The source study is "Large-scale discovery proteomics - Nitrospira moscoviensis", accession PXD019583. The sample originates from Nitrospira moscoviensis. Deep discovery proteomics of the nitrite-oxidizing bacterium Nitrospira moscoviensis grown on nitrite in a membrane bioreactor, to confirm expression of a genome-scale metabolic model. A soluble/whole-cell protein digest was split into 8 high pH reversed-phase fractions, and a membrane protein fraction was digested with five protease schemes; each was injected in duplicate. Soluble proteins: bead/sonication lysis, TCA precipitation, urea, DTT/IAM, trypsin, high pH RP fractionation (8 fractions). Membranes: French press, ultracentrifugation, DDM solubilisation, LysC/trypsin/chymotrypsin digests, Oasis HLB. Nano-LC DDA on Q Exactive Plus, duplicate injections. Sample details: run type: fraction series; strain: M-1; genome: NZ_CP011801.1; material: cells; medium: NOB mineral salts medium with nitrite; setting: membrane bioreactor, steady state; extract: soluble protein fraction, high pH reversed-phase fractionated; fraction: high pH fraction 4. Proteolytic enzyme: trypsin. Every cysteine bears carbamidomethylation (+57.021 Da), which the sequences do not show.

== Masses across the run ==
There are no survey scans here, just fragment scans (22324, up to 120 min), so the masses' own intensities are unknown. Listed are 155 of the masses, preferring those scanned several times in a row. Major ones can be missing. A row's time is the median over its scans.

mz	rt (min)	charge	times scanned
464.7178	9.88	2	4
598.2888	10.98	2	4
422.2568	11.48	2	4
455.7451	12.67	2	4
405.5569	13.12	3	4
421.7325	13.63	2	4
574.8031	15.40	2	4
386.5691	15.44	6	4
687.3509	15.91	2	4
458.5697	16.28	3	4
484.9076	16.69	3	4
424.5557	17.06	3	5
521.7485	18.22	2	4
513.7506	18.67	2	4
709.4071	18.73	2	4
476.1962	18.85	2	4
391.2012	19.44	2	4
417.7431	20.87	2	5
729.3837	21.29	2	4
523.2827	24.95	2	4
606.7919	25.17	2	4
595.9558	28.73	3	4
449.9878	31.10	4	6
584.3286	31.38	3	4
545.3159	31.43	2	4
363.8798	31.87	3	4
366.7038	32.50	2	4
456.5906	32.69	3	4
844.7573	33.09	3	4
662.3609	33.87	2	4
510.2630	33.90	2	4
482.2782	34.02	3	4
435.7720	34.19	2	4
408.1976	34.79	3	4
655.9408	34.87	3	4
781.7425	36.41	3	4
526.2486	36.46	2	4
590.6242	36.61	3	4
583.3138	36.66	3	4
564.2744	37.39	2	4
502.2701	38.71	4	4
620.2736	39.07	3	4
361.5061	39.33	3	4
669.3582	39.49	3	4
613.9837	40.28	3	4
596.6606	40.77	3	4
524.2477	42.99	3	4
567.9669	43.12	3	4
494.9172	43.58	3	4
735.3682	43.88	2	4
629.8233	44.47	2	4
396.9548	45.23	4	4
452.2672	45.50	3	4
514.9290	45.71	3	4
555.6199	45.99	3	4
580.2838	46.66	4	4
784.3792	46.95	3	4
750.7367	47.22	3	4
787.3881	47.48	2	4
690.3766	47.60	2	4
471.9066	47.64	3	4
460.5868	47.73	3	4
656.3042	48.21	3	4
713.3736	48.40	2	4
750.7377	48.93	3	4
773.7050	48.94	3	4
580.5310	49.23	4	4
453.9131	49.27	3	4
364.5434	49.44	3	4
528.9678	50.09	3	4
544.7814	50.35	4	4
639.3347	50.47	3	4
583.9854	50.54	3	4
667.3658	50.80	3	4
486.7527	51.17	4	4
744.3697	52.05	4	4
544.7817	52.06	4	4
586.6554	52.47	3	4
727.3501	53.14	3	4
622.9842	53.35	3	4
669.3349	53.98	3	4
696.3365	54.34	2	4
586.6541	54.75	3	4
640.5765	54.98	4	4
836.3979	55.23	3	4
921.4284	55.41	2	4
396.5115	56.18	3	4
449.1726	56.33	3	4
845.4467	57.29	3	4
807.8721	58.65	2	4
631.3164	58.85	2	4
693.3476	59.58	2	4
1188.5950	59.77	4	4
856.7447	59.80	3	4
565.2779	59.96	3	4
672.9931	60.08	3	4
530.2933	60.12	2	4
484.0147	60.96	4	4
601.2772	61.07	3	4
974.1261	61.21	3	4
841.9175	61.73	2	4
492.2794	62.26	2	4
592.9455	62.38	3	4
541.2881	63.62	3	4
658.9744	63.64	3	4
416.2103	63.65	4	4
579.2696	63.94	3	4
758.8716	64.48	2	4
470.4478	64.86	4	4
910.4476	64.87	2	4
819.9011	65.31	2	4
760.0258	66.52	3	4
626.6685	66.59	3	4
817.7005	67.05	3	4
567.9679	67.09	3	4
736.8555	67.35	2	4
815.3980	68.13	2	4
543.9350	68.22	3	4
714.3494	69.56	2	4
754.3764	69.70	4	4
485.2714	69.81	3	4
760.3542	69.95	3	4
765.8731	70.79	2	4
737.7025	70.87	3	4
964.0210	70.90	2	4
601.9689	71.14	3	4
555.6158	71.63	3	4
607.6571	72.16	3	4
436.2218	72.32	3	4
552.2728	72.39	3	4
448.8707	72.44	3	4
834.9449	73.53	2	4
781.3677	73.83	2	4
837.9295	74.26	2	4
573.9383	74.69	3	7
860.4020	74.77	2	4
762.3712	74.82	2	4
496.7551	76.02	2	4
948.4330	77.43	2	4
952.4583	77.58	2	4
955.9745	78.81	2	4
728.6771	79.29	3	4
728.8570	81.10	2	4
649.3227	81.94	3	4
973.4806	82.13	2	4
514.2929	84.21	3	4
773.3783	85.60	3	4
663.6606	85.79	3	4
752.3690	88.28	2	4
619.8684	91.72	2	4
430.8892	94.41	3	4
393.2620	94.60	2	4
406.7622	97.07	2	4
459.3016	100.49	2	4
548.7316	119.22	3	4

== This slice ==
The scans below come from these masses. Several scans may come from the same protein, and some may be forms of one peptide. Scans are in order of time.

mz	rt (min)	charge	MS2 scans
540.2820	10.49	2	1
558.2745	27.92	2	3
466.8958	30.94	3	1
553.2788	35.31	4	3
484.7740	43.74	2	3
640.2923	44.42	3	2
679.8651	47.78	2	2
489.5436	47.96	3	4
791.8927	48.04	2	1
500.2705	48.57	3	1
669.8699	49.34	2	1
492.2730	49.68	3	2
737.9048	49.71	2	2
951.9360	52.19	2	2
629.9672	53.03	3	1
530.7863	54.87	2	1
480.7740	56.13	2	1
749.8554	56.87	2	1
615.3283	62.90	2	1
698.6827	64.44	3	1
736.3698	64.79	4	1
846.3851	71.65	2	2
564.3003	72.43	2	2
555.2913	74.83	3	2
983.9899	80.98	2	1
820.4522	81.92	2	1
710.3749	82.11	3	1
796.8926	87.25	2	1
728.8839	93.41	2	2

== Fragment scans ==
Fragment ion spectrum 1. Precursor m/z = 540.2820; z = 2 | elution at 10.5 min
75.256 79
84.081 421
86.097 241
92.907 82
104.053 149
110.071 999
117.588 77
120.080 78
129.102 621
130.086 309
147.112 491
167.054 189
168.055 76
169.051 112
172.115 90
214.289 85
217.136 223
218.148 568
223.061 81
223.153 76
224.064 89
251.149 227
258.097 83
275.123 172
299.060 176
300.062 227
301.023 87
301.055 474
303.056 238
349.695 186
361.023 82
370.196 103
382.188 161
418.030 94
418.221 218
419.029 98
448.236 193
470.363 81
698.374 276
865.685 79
Fragment assignments:
147.112,y1 +K
218.148,y2 +A
448.236,y4 +TE
698.374,y6 +HL
349.695,y6++
418.221,y7++ +H
382.188,b3 +MLH
129.102,y1-H2O
130.086,y1-NH3
217.136,a2
223.153,LH-CO internal
251.149,LH internal
275.123,HH internal
84.081,K-NH3 immonium
86.097,L/I immonium
104.053,M immonium
110.071,H immonium
Best candidate: MLHHLTEAK
Posterior probability: 99%
From: Uncharacterized protein (NITMOv2_4591, A0A0K2GJ39)

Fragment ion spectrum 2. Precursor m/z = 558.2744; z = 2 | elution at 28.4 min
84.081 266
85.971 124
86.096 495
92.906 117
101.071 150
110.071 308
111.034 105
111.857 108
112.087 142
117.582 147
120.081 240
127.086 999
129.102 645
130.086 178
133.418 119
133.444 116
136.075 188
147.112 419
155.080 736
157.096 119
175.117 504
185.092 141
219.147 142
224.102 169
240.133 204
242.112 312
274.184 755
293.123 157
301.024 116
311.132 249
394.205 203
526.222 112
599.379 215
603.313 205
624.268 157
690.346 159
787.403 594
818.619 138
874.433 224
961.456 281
Fragment assignments:
147.112,y1 +K
603.313,y5
690.346,y6 +S
787.403,y7 +P
394.205,y7++
874.433,y8 +S
961.456,y9 +S
155.080,b2 +GP
242.112,b3 +S
129.102,y1-H2O
130.086,y1-NH3
224.102,b3-H2O
311.132,b4-H2O
127.086,a2
157.096,PS-CO internal
185.092,PS internal
84.081,K-NH3 immonium
Best candidate: GPSSPSGNWVK
Posterior probability: 99%
From: Uncharacterized protein (NITMOv2_2883, A0A0K2GEK4)

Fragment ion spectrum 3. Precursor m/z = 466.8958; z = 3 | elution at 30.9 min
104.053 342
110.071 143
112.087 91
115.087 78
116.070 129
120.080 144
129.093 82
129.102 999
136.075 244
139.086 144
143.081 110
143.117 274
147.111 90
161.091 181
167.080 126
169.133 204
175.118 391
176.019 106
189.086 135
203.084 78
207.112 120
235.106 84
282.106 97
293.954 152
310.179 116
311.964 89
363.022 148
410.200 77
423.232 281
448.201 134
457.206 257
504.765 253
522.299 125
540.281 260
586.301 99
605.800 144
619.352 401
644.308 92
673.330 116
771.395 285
Fragment assignments:
175.118,y1 +R
423.232,y8++
504.765,y9++ +Y
540.281,y10++ +A
605.800,y11++ +M
189.086,b2 +TS
644.308,y6-NH3
161.091,a2
104.053,M immonium
112.087,R-NH3 immonium
136.075,Y immonium
Best candidate: TSMAYALSGGERR
Posterior probability: 90%
From: Putative lipopolysaccharide transport protein B: ATP-binding component of ABC superfamily (lptB, A0A0K2G9P8)

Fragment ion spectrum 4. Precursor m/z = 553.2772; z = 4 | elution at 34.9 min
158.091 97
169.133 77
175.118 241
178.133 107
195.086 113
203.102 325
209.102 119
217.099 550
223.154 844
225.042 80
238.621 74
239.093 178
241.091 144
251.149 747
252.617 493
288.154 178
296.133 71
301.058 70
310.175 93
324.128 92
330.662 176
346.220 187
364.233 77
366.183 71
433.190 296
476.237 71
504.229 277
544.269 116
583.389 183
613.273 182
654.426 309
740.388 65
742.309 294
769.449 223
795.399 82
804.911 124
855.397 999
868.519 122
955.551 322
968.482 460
Fragment assignments:
175.118,y1 +R
583.389,y5
654.426,y6 +A
769.449,y7 +D
868.519,y8 +V
955.551,y9 +S
209.102,b2 +HA
296.133,b3 +S
433.190,b4 +H
217.099,b4++
504.229,b5 +A
252.617,b5++
330.662,b7++ +VG
366.183,b8++ +A
158.091,y1-NH3
795.399,y17-H2O++
476.237,a5
Best candidate: HASHAVGAGSADGHSVDAPVLVR
Posterior probability: 99%
From: ABC transporter, ATP-binding protein NrtD (NITMOv2_1273, A0A0K2G9Q5)

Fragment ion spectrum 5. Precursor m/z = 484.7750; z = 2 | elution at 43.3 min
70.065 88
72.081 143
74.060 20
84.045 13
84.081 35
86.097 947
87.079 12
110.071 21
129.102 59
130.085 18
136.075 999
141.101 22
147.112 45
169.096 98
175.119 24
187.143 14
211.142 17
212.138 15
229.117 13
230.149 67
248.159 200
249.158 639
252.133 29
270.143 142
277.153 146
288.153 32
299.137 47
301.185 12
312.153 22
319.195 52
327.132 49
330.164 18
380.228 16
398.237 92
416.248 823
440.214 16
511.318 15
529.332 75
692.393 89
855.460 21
Fragment assignments:
147.112,y1 +K
248.159,y2 +T
319.195,y3 +A
416.248,y4 +P
529.332,y5 +I
692.393,y6 +Y
855.460,y7 +Y
277.153,b2 +LY
440.214,b3 +Y
129.102,y1-H2O
130.085,y1-NH3
230.149,y2-H2O
301.185,y3-H2O
398.237,y4-H2O
511.318,y5-H2O
249.158,a2
141.101,PA-CO internal
169.096,PA internal
211.142,IP internal
252.133,PAT-H2O internal
270.143,PAT internal
299.137,YY-CO internal
327.132,YY internal
70.065,P immonium
74.060,T immonium
84.081,K-NH3 immonium
86.097,L/I immonium
136.075,Y immonium
Best candidate: LYYIPATK
Posterior probability: 99%
From: 2-oxoglutarate:ferredoxin oxidoreductase, gamma subunit (forC, A0A0K2G856)

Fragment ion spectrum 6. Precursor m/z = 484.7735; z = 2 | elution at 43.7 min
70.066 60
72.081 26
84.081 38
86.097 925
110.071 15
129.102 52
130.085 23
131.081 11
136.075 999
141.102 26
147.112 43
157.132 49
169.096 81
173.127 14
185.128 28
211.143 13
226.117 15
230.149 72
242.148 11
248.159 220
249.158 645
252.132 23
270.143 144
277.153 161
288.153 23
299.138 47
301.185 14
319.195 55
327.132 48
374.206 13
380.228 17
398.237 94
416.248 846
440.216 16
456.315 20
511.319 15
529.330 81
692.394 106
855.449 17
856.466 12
Same precursor as scan 5 and at about the same time. Shared peaks include scan 5's b3, y1, y2, y3, y4, y5, y6 and y7.
Fragment assignments:
147.112,y1 +K
248.159,y2 +T
319.195,y3 +A
416.248,y4 +P
529.330,y5 +I
692.394,y6 +Y
855.449,y7 +Y
277.153,b2 +LY
440.216,b3 +Y
129.102,y1-H2O
130.085,y1-NH3
230.149,y2-H2O
301.185,y3-H2O
398.237,y4-H2O
511.319,y5-H2O
249.158,a2
141.102,PA-CO internal
169.096,PA internal
211.143,IP internal
252.132,PAT-H2O internal
270.143,PAT internal
299.138,YY-CO internal
327.132,YY internal
374.206,YIP internal
70.066,P immonium
84.081,K-NH3 immonium
86.097,L/I immonium
136.075,Y immonium
Best candidate: LYYIPATK
Posterior probability: 99%
From: 2-oxoglutarate:ferredoxin oxidoreductase, gamma subunit (forC, A0A0K2G856)

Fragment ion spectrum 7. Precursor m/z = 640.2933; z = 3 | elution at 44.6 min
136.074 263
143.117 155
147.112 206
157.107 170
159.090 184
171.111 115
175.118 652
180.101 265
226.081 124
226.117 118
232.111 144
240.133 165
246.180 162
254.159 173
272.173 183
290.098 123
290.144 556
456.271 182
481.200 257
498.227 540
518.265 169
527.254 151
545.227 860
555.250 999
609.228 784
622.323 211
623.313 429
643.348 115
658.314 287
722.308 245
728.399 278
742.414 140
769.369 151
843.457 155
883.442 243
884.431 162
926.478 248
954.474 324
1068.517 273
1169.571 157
Fragment assignments:
175.118,y1 +R
290.144,y2 +D
609.228,y5 +GM(+15.99)D
722.308,y6 +L
456.271,b3 +WLR
883.442,b8
954.474,b9 +A
1068.517,b10 +N
157.107,y1-H2O
545.227,y5-CH4SO
658.314,y6-CH4SO
272.173,a2
926.478,a9
159.090,W immonium
Best candidate: WLRPSEGGANELGM(+15.99)DDR
Posterior probability: 99%
From: Uncharacterized protein (NITMOv2_2883, A0A0K2GEK4)

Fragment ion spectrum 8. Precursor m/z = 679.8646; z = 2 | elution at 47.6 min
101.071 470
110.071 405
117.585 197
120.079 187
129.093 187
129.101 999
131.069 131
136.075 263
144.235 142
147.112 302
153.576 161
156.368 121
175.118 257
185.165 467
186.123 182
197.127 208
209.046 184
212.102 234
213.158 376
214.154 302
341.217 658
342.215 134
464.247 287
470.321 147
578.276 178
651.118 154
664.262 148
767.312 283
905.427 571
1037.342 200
Fragment assignments:
147.112,y1 +K
464.247,y4 +PGY
905.427,y8
213.158,b2 +LV
341.217,b3 +Q
129.101,y1-H2O
185.165,a2
101.071,Q immonium
136.075,Y immonium
Best candidate: LVQLPETNPGYK
Posterior probability: 90%
From: 6-phosphogluconolactonase (NITMOv2_0099, A0A0K2GJN2)

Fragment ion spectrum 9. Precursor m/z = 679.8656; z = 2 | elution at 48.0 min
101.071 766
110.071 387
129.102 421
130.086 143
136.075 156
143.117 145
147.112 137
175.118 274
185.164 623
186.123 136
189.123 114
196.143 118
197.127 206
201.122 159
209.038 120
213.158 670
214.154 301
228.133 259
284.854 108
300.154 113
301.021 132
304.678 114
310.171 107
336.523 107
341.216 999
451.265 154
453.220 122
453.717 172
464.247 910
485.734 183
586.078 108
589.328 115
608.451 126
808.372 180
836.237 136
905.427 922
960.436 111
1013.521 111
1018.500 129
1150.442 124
The same precursor as scan 8 and at about the same time. Shared peaks include scan 8's b2, b3, y1, y4 and y8.
Fragment assignments:
147.112,y1 +K
310.171,y2 +Y
464.247,y4 +PG
808.372,y7 +ETN
905.427,y8 +P
453.220,y8++
213.158,b2 +LV
341.216,b3 +Q
129.102,y1-H2O
130.086,y1-NH3
185.164,a2
228.133,VQ internal
101.071,Q immonium
136.075,Y immonium
Best candidate: LVQLPETNPGYK
Posterior probability: 99%
From: 6-phosphogluconolactonase (NITMOv2_0099, A0A0K2GJN2)

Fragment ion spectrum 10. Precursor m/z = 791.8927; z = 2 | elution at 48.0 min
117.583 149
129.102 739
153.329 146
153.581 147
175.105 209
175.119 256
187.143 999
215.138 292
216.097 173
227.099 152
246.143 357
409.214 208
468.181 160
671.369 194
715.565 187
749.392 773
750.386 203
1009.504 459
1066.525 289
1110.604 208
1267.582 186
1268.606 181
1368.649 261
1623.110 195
Fragment assignments:
175.119,y1 +R
409.214,y3 +AY
749.392,y7
1009.504,y9 +PY
1066.525,y10 +G
1368.649,y14
215.138,b2 +TL
187.143,a2
216.097,TGG internal
Best candidate: TLTGGSGPYPSGVAYR
Posterior probability: 90%
From: Putative Radical SAM protein (NITMOv2_0038, A0A0K2G7C2)

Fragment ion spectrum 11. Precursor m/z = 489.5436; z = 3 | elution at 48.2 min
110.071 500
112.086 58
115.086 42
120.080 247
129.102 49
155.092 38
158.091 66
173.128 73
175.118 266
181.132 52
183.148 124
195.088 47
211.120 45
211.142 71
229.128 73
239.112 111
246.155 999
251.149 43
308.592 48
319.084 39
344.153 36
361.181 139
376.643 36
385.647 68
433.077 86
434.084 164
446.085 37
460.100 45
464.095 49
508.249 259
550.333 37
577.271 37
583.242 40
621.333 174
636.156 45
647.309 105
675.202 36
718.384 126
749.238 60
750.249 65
Fragment assignments: no ion series assigned
Best candidate: unknown

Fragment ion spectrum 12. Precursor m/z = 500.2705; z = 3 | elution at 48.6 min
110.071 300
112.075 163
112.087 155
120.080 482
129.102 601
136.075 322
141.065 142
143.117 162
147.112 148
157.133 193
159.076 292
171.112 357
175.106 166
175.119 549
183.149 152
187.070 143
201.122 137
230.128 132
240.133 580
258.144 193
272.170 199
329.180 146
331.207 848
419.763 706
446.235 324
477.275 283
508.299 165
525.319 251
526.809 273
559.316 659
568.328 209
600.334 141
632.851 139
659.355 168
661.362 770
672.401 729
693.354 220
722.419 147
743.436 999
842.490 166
Fragment assignments:
175.119,y1 +R
272.170,y2 +P
525.319,y4 +PR
419.763,y7++ +VTI
477.275,y8++ +D
526.809,y9++ +V
600.334,y10++ +M(+15.99)
693.354,y12++ +GE
171.112,b2 +IG
508.299,y4-NH3
722.419,y6-NH3
568.328,y10-CH4SO++
661.362,y12-CH4SO++
143.117,a2
112.087,R-NH3 immonium
Best candidate: IGEM(+15.99)VDVTIPRPR
Posterior probability: 99%
From: ABC transporter, ATP-binding protein NrtD (NITMOv2_1273, A0A0K2G9Q5)
Further peaks fit a co-eluting peptide: ASVALLDGVR, charge 2, m/z 500.79; its peaks: b2 159.076, b3 258.144, b4 329.180, y3 331.207, y4 446.235, y5 559.316, y6 672.401, y7 743.436

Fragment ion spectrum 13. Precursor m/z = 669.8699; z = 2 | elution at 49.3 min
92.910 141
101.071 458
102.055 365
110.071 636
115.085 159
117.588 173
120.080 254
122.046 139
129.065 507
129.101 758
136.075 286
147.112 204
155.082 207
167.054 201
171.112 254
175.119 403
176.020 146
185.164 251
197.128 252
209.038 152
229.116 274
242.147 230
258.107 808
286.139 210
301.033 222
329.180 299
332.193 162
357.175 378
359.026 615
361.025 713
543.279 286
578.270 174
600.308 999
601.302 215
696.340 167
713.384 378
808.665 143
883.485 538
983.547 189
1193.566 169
Fragment assignments:
147.112,y1 +K
332.193,y4 +GAG
543.279,y6 +PN
600.308,y7 +G
713.384,y8 +L
883.485,y10 +GL
129.065,b2 +AG
258.107,b3 +E
357.175,b4 +V
129.101,y1-H2O
101.071,a2
329.180,a4
286.139,GEV internal
102.055,E immonium
Best candidate: AGEVVGLLGPNGAGK
Posterior probability: 99%
From: Putative lipopolysaccharide transport protein B: ATP-binding component of ABC superfamily (lptB, A0A0K2G9P8)

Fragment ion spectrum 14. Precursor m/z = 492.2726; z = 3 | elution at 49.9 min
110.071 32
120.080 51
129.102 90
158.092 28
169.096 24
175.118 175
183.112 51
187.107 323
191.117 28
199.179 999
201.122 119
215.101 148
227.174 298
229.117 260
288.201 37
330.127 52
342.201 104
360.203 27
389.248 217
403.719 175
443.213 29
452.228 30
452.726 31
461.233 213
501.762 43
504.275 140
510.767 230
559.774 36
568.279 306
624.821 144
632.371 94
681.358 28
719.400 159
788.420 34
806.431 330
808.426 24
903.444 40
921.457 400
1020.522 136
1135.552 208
Fragment assignments:
175.118,y1 +R
288.201,y2 +L
389.248,y3 +T
504.275,y4 +D
632.371,y5 +K
719.400,y6 +S
360.203,y6++
806.431,y7 +S
403.719,y7++
921.457,y8 +D
461.233,y8++
1020.522,y9 +V
510.767,y9++
1135.552,y10 +D
568.279,y10++
624.821,y11++ +I
681.358,y12++ +L
227.174,b2 +IL
158.092,y1-NH3
788.420,y7-H2O
903.444,y8-H2O
452.228,y8-H2O++
501.762,y9-H2O++
199.179,a2
187.107,DV-CO internal
201.122,ID-CO internal
215.101,DV internal
229.117,ID internal
330.127,DVD internal
342.201,LID internal
443.213,IDVD internal
452.726,y8-H2O++ iso1
Best candidate: ILIDVDSSKDTLR
Posterior probability: 99%
From: Uncharacterized protein (NITMOv2_2883, A0A0K2GEK4)

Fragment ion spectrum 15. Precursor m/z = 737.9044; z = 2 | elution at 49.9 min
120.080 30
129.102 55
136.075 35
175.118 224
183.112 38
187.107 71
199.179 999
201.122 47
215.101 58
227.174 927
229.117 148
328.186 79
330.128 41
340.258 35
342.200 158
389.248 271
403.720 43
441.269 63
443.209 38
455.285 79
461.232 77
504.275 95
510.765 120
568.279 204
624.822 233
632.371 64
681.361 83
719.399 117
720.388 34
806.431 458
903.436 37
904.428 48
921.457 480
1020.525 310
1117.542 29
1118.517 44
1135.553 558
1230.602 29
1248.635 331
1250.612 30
Same neutral mass as scan 14, at another charge and at about the same time. The peaks in common include scan 14's y8, y8++, y9, y9++, y10, y10++, y11++ and y12++.
Fragment assignments:
175.118,y1 +R
389.248,y3 +TL
504.275,y4 +D
632.371,y5 +K
719.399,y6 +S
806.431,y7 +S
403.720,y7++
921.457,y8 +D
461.232,y8++
1020.525,y9 +V
510.765,y9++
1135.553,y10 +D
568.279,y10++
1248.635,y11 +I
624.822,y11++
681.361,y12++ +L
227.174,b2 +IL
340.258,b3 +I
455.285,b4 +D
904.428,y8-NH3
1117.542,y10-H2O
1118.517,y10-NH3
199.179,a2
187.107,DV-CO internal
201.122,ID-CO internal
215.101,DV internal
229.117,ID internal
328.186,IDV internal
330.128,DVD internal
342.200,LID internal
441.269,LIDV internal
443.209,IDVD internal
Best candidate: ILIDVDSSKDTLR
Posterior probability: 99%
From: Uncharacterized protein (NITMOv2_2883, A0A0K2GEK4)

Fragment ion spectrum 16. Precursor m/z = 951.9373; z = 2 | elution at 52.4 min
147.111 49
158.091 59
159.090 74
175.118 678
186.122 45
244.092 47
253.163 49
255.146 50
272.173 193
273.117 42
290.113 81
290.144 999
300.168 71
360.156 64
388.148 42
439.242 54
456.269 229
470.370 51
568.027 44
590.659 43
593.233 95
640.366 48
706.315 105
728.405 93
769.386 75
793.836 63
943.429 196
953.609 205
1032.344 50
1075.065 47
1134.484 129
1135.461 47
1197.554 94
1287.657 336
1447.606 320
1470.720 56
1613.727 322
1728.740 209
Against scan 7, this peptide measures about 16.00 Da lighter. Shared peaks include scan 7's b3, y1 and y2. Moved by the same mass: scan 7's y5 to 593.233, y6 to 706.315.
Fragment assignments:
175.118,y1 +R
290.144,y2 +D
593.233,y5 +GMD
706.315,y6 +L
1134.484,y11
1447.606,y14 +PSE
300.168,b2 +WL
456.269,b3 +R
769.386,b6 +PSE
1197.554,b11
1613.727,b15
1728.740,b16 +D
158.091,y1-NH3
273.117,y2-NH3
388.148,y3-NH3
793.836,y15-NH3++
439.242,b3-NH3
272.173,a2
943.429,prec-NH3++
244.092,NE internal
159.090,W immonium
Best candidate: WLRPSEGGANELGMDDR
Posterior probability: 99%
From: Uncharacterized protein (NITMOv2_2883, A0A0K2GEK4)

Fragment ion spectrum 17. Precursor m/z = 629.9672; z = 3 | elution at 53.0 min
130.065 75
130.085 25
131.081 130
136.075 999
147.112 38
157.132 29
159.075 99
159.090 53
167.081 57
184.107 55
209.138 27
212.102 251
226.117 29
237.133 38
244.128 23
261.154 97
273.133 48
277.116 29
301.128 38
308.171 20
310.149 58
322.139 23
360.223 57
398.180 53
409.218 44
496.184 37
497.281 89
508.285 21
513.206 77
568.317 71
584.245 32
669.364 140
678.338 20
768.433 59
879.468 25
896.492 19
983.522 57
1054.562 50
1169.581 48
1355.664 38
Fragment assignments:
147.112,y1 +K
261.154,y2 +N
131.081,y2++
360.223,y3 +V
497.281,y4 +H
568.317,y5 +A
669.364,y6 +T
768.433,y7 +V
896.492,y8 +Q
983.522,y9 +S
1054.562,y10 +A
1169.581,y11 +D
1355.664,y12 +W
678.338,y12++
159.075,b2 +SA
322.139,b3 +Y
130.085,y1-NH3
244.128,y2-NH3
879.468,y8-NH3
184.107,PN-CO internal
209.138,HV-CO internal
212.102,PN internal
237.133,HV internal
273.133,NW-CO internal
301.128,NW internal
308.171,AHV internal
310.149,TAH internal
398.180,PNW internal
409.218,VTAH internal
513.206,PNWD internal
584.245,PNWDA internal
136.075,Y immonium
159.090,W immonium
Best candidate: SAYPNWDASQVTAHVNK
Posterior probability: 99%
From: ABC transporter, ATP-binding protein NrtD (NITMOv2_1273, A0A0K2G9Q5)

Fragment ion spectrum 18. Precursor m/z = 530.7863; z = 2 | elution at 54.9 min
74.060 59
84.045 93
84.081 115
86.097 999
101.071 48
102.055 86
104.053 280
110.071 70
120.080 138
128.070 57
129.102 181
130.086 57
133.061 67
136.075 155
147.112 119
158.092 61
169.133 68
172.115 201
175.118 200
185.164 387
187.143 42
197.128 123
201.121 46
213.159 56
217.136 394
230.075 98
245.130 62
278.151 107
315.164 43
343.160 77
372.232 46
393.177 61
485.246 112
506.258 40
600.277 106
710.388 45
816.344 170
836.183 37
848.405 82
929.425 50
Fragment assignments:
147.112,y1 +K
278.151,y2 +M
393.177,y3 +D
506.258,y4 +I
848.405,y7 +DNI
213.159,b2 +LV
129.102,y1-H2O
130.086,y1-NH3
185.164,a2
230.075,DN internal
343.160,DNI internal
84.081,K-NH3 immonium
86.097,L/I immonium
104.053,M immonium
Best candidate: LVDNIIDMK
Posterior probability: 99%
From: Putative Radical SAM protein (NITMOv2_0038, A0A0K2G7C2)
Further peaks fit a co-eluting peptide: MLTDDFYR, charge 2, m/z 530.74; its peaks: y1 175.118, b2 245.130, y3 485.246, y4 600.277, y6 816.344, y7 929.425

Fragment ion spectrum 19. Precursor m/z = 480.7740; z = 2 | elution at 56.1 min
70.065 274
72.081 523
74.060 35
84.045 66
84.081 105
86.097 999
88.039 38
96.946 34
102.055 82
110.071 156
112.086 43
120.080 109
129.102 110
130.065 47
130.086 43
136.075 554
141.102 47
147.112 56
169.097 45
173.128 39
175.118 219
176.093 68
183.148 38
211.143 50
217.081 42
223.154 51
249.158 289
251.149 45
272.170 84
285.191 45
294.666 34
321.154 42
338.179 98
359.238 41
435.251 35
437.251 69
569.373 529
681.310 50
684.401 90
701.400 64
Fragment assignments:
175.118,y1 +R
359.238,y3 +LA
569.373,y5 +PL
285.191,y5++
684.401,y6 +D
249.158,a2
183.148,PL-CO internal
211.143,PL internal
70.065,P immonium
86.097,L/I immonium
88.039,D immonium
112.086,R-NH3 immonium
136.075,Y immonium
Best candidate: LYDPLLAR
Posterior probability: 85%
From: Glucose-6-phosphate 1-dehydrogenase (zwf2, A0A0K2GC32)

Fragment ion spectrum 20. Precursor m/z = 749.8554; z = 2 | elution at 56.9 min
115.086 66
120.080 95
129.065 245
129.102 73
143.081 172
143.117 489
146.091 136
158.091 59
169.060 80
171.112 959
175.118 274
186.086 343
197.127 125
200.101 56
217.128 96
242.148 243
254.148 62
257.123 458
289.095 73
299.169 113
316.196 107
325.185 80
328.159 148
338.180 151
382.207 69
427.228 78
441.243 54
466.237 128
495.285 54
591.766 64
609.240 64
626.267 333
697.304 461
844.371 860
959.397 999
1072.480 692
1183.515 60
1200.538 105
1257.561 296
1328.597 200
Fragment assignments:
175.118,y1 +R
338.180,y2 +Y
466.237,y3 +Q
626.267,y4 +C
697.304,y5 +A
844.371,y6 +F
959.397,y7 +D
1072.480,y8 +L
1200.538,y9 +Q
1257.561,y10 +G
1328.597,y11 +A
171.112,b2 +VA
242.148,b3 +A
299.169,b4 +G
427.228,b5 +Q
158.091,y1-NH3
609.240,y4-NH3
1183.515,y9-NH3
591.766,y9-H2O++
143.117,a2
115.086,AA-CO internal
129.065,AG internal
143.081,AA internal
186.086,GQ internal
200.101,AAG internal
257.123,AGQ internal
289.095,CQ internal
328.159,AAGQ internal
120.080,F immonium
Best candidate: VAAGQLDFACQYR
Posterior probability: 99%
From: Uncharacterized protein (NITMOv2_4591, A0A0K2GJ39)

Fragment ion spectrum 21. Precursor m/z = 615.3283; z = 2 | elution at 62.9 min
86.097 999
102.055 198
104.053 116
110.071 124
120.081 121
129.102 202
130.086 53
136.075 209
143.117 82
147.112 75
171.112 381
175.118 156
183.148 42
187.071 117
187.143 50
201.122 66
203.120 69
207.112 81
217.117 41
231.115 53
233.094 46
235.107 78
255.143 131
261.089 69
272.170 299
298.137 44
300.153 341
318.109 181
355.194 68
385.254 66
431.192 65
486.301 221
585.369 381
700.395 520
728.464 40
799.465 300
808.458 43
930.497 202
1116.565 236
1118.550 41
Relative to scan 12, the neutral mass is about 269.15 Da lighter. The peaks in common include that scan's b2, y1 and y2.
Fragment assignments:
175.118,y1 +R
272.170,y2 +P
385.254,y3 +I
486.301,y4 +T
585.369,y5 +V
700.395,y6 +D
799.465,y7 +V
930.497,y8 +M
1116.565,y10 +GE
171.112,b2 +IG
300.153,b3 +E
431.192,b4 +M
255.143,y2-NH3
143.117,a2
187.071,GE internal
201.122,VT internal
203.120,MV-CO internal
231.115,MV internal
233.094,EM-CO internal
261.089,EM internal
318.109,GEM internal
86.097,L/I immonium
102.055,E immonium
104.053,M immonium
Best candidate: IGEMVDVTIPR
Posterior probability: 99%
From: ABC transporter, ATP-binding protein NrtD (NITMOv2_1273, A0A0K2G9Q5)

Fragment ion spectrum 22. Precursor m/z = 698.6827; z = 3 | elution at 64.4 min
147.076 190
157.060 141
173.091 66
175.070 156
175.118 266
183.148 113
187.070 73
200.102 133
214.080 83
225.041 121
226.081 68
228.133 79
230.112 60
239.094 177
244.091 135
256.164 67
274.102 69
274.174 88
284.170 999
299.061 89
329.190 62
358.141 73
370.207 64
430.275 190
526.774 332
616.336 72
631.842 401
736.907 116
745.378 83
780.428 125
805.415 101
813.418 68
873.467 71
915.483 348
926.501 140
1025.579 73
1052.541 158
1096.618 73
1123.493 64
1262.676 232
Fragment assignments:
175.118,y1 +R
430.275,y4 +AAL
616.336,y6 +AD
745.378,y7 +E
915.483,y9 +GL
1052.541,y10 +H
526.774,y10++
1262.676,y12 +PL
631.842,y12++
736.907,y14++ +PL
780.428,y15++ +S
175.070,b2 +SS
157.060,b2-H2O
244.091,b3-H2O
147.076,a2
187.070,GE internal
256.164,AAL internal
274.102,SGE internal
Best candidate: SSSSGESPLPLHGLEADAALR
Posterior probability: 99%
From: DNA-binding protein Fis / transcriptional regulator, Fis family (NITMOv2_0458, A0A0K2G7P6)

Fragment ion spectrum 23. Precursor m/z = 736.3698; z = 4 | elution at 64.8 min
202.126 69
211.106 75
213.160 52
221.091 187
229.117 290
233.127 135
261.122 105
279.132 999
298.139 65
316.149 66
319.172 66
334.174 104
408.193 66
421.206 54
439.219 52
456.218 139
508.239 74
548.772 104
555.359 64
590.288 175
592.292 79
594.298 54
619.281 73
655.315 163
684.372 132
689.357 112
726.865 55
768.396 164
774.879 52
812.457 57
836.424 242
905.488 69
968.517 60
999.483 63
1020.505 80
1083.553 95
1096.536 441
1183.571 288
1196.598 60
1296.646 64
Fragment assignments: no ion series assigned
Best candidate: unassigned

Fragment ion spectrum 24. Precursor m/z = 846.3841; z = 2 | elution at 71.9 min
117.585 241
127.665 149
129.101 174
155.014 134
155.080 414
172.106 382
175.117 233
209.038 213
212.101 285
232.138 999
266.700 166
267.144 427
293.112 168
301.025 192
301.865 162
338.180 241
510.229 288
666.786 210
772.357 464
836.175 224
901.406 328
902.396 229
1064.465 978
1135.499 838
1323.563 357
Fragment assignments:
175.117,y1 +R
232.138,y2 +G
510.229,y4 +YD
772.357,y6 +YV
901.406,y7 +E
1064.465,y8 +Y
1135.499,y9 +A
1323.563,y11 +GM
902.396,b9-H2O
155.080,GP internal
212.101,GPG internal
293.112,YE internal
Best candidate: ITGPGMAYEYVYDGR
Posterior probability: 99%
From: Putative Radical SAM protein (NITMOv2_0038, A0A0K2G7C2)

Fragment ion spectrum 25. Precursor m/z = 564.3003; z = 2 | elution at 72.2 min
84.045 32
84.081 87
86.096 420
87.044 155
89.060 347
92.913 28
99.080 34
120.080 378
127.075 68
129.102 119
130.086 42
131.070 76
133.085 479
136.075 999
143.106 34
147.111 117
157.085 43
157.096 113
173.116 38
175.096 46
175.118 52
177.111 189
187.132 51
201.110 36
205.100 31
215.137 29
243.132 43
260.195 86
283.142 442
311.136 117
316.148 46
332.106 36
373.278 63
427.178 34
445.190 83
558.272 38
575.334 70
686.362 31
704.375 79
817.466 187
Fragment assignments:
147.111,y1 +K
260.195,y2 +L
373.278,y3 +L
575.334,y5 +SD
704.375,y6 +E
817.466,y7 +L
311.136,b2 +YF
129.102,y1-H2O
130.086,y1-NH3
686.362,y6-H2O
283.142,a2
215.137,LE-CO internal
243.132,LE internal
316.148,SDL internal
332.106,ESD internal
445.190,LESD internal
84.045,E-H2O immonium
84.081,K-NH3 immonium
86.096,L/I immonium
120.080,F immonium
136.075,Y immonium
Best candidate: YFLESDLLK
Posterior probability: 99%
From: Uncharacterized protein (NITMOv2_4591, A0A0K2GJ39)

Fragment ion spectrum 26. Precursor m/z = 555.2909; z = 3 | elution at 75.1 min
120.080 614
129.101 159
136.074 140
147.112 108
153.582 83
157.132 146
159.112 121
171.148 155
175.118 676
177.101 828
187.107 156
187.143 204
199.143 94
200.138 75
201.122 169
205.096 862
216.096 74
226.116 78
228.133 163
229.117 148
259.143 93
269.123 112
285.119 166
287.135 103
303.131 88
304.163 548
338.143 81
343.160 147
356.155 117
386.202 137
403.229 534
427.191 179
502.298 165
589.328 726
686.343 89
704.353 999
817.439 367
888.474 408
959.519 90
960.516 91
Fragment assignments:
175.118,y1 +R
502.298,y4 +VVE
589.328,y5 +S
704.353,y6 +D
817.439,y7 +L
888.474,y8 +A
959.519,y9 +A
205.096,b2 +GF
304.163,b3 +V
403.229,b4 +V
960.516,b11
287.135,y2-NH3
386.202,y3-NH3
686.343,y6-H2O
177.101,a2
159.112,VS-CO internal
171.148,VV-CO internal
187.107,VS internal
199.143,VV internal
201.122,LD-CO internal
216.096,GGT internal
229.117,LD internal
303.131,SGGT internal
120.080,F immonium
Best candidate: GFVVSGGTAALDSVVER
Posterior probability: 99%
From: 2-oxoglutarate:ferredoxin oxidoreductase, gamma subunit (forC, A0A0K2G856)

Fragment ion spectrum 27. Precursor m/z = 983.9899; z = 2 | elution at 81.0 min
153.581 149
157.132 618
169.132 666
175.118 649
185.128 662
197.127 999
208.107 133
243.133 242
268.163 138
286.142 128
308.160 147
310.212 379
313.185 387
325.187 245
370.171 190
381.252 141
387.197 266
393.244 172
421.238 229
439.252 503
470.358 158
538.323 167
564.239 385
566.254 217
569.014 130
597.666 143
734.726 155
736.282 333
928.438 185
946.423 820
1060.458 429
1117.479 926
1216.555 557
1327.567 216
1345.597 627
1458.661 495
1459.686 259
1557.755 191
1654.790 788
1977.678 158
Fragment assignments: no ion series assigned
Best candidate: no confident match

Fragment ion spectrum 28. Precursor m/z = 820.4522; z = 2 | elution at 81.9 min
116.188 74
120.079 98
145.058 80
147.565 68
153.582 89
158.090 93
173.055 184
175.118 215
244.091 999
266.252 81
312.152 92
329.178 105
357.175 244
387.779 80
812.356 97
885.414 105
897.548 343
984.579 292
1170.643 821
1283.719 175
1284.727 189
Fragment assignments:
175.118,y1 +R
897.548,y8
984.579,y9 +S
1170.643,y11 +GE
1283.719,y12 +I
173.055,b2 +DG
244.091,b3 +A
357.175,b4 +L
158.090,y1-NH3
145.058,a2
329.178,a4
1284.727,y12 iso1
Best candidate: DGALIGESPALTQVLR
Posterior probability: 90%
From: DNA-binding protein Fis / transcriptional regulator, Fis family (NITMOv2_0458, A0A0K2G7P6)

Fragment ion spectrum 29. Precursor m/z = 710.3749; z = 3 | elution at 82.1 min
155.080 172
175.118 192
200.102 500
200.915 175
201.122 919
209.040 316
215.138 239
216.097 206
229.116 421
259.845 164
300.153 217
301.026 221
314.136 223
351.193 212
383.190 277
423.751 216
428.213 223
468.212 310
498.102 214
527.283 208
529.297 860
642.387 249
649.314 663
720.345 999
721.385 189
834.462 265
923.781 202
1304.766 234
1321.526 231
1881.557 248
Fragment assignments:
649.314,y7
720.345,y8 +A
229.116,b2 +DI
300.153,b3 +A
428.213,b4 +Q
527.283,b5 +V
201.122,a2
216.097,GTG internal
314.136,PTD internal
Best candidate: DIAQVAPTDATVLIAGETGTGK at M+1
Posterior probability: 90%
From: DNA-binding protein Fis / transcriptional regulator, Fis family (NITMOv2_0458, A0A0K2G7P6)

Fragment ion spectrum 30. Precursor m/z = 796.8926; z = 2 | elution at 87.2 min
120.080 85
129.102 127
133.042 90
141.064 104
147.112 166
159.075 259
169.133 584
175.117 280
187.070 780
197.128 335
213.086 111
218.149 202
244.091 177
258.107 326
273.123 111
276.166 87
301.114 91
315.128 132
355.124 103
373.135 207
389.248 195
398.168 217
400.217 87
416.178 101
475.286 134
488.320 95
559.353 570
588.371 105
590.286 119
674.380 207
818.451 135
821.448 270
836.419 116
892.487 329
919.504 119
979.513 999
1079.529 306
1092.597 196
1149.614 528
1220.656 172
Fragment assignments:
175.117,y1 +R
276.166,y2 +T
389.248,y3 +L
488.320,y4 +V
559.353,y5 +A
674.380,y6 +D
821.448,y7 +F
892.487,y8 +A
979.513,y9 +S
1092.597,y10 +L
1149.614,y11 +G
1220.656,y12 +A
187.070,b2 +GE
258.107,b3 +A
373.135,b4 +D
355.124,b4-H2O
159.075,a2
244.091,DAG internal
315.128,ADAG internal
120.080,F immonium
Best candidate: GEADAGLSAFDAVLTR
Posterior probability: 99%
From: RCK C-terminal domain-containing protein (NITMOv2_2059, A0A0K2GBZ5)

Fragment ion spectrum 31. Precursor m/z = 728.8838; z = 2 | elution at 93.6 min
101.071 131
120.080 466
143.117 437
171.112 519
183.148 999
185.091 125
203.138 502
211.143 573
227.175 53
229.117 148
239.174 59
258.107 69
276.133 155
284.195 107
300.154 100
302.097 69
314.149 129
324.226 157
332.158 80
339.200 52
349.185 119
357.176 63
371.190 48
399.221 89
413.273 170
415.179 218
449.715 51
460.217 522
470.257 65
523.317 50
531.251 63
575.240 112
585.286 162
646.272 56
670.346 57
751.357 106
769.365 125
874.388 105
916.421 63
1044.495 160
Fragment assignments:
203.138,y2 +LA
413.273,y4 +PI
171.112,b2 +AV
284.195,b3 +L
399.221,b4 +D
470.257,b5 +A
585.286,b6 +D
769.365,b8 +PS
1044.495,b10 +FQ
751.357,b8-H2O
143.117,a2
300.154,LDA internal
302.097,DAD internal
314.149,PSF-H2O internal
324.226,PIL internal
332.158,PSF internal
339.200,QPI internal
415.179,LDAD internal
460.217,PSFQ internal
101.071,Q immonium
120.080,F immonium
Best candidate: AVLDADPSFQPILA
Posterior probability: 99%
From: Uncharacterized protein (NITMOv2_4591, A0A0K2GJ39)

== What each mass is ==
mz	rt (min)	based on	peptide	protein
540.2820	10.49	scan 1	MLHHLTEAK	Uncharacterized protein (A0A0K2GJ39)
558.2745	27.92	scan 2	GPSSPSGNWVK	Uncharacterized protein (A0A0K2GEK4)
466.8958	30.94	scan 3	TSMAYALSGGERR	lptB
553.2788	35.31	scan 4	HASHAVGAGSADGHSVDAPVLVR	ABC transporter, ATP-binding protein NrtD (A0A0K2G9Q5)
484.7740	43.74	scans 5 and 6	LYYIPATK	forC
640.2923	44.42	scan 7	WLRPSEGGANELGM(+15.99)DDR	Uncharacterized protein (A0A0K2GEK4)
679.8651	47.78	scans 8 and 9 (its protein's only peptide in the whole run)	LVQLPETNPGYK	6-phosphogluconolactonase (A0A0K2GJN2) (rests on one peptide)
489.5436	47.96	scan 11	no label	-
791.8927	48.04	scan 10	TLTGGSGPYPSGVAYR	Putative Radical SAM protein (A0A0K2G7C2)
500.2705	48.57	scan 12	IGEM(+15.99)VDVTIPRPR	ABC transporter, ATP-binding protein NrtD (A0A0K2G9Q5)
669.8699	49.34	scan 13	AGEVVGLLGPNGAGK	lptB
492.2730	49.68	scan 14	ILIDVDSSKDTLR	Uncharacterized protein (A0A0K2GEK4)
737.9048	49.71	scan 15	ILIDVDSSKDTLR	Uncharacterized protein (A0A0K2GEK4)
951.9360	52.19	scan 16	WLRPSEGGANELGMDDR	Uncharacterized protein (A0A0K2GEK4)
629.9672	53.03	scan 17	SAYPNWDASQVTAHVNK	ABC transporter, ATP-binding protein NrtD (A0A0K2G9Q5)
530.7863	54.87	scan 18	LVDNIIDMK	Putative Radical SAM protein (A0A0K2G7C2)
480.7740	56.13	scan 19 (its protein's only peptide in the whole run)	LYDPLLAR	zwf2 (rests on one peptide)
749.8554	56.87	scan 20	VAAGQLDFACQYR	Uncharacterized protein (A0A0K2GJ39)
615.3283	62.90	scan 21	IGEMVDVTIPR	ABC transporter, ATP-binding protein NrtD (A0A0K2G9Q5)
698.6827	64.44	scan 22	SSSSGESPLPLHGLEADAALR	DNA-binding protein Fis / transcriptional regulator, Fis family (A0A0K2G7P6)
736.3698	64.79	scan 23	no label	-
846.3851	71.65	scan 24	ITGPGMAYEYVYDGR	Putative Radical SAM protein (A0A0K2G7C2)
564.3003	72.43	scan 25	YFLESDLLK	Uncharacterized protein (A0A0K2GJ39)
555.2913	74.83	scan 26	GFVVSGGTAALDSVVER	forC
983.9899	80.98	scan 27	no label	-
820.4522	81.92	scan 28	DGALIGESPALTQVLR	DNA-binding protein Fis / transcriptional regulator, Fis family (A0A0K2G7P6)
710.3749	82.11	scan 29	DIAQVAPTDATVLIAGETGTGK at M+1	DNA-binding protein Fis / transcriptional regulator, Fis family (A0A0K2G7P6)
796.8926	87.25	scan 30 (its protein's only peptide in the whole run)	GEADAGLSAFDAVLTR	RCK C-terminal domain-containing protein (A0A0K2GBZ5) (rests on one peptide)
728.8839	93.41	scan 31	AVLDADPSFQPILA	Uncharacterized protein (A0A0K2GJ39)

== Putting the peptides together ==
- Scans 1, 20, 25 and 31: 4 peptides of Uncharacterized protein (NITMOv2_4591, A0A0K2GJ39). These scans cover residues 62-74, 514-522 and 538-560 of its 566 residues.
- Scans 2, 7, 14, 15 and 16: 3 peptides of Uncharacterized protein (NITMOv2_2883, A0A0K2GEK4). These scans cover residues 88-100, 154-164 and 209-225 of its 388 residues.
- Scans 3 and 13: 2 peptides of Putative lipopolysaccharide transport protein B: ATP-binding component of ABC superfamily (lptB, A0A0K2G9P8). These scans cover residues 48-62 and 151-163 of its 260 residues.
- Scans 4, 12, 17 and 21: 4 peptides of ABC transporter, ATP-binding protein NrtD (NITMOv2_1273, A0A0K2G9Q5). These scans cover residues 105-121, 220-232 and 257-279 of its 280 residues.
- Scans 5, 6 and 26: 2 peptides of 2-oxoglutarate:ferredoxin oxidoreductase, gamma subunit (forC, A0A0K2G856). These scans cover residues 126-133 and 177-193 of its 239 residues.
- Scans 10, 18 and 24: 3 peptides of Putative Radical SAM protein (NITMOv2_0038, A0A0K2G7C2). These scans cover residues 203-218, 318-326 and 463-477 of its 618 residues.
- Scans 22, 28 and 29: 3 peptides of DNA-binding protein Fis / transcriptional regulator, Fis family (NITMOv2_0458, A0A0K2G7P6). These scans cover residues 2-22 and 326-363 of its 647 residues.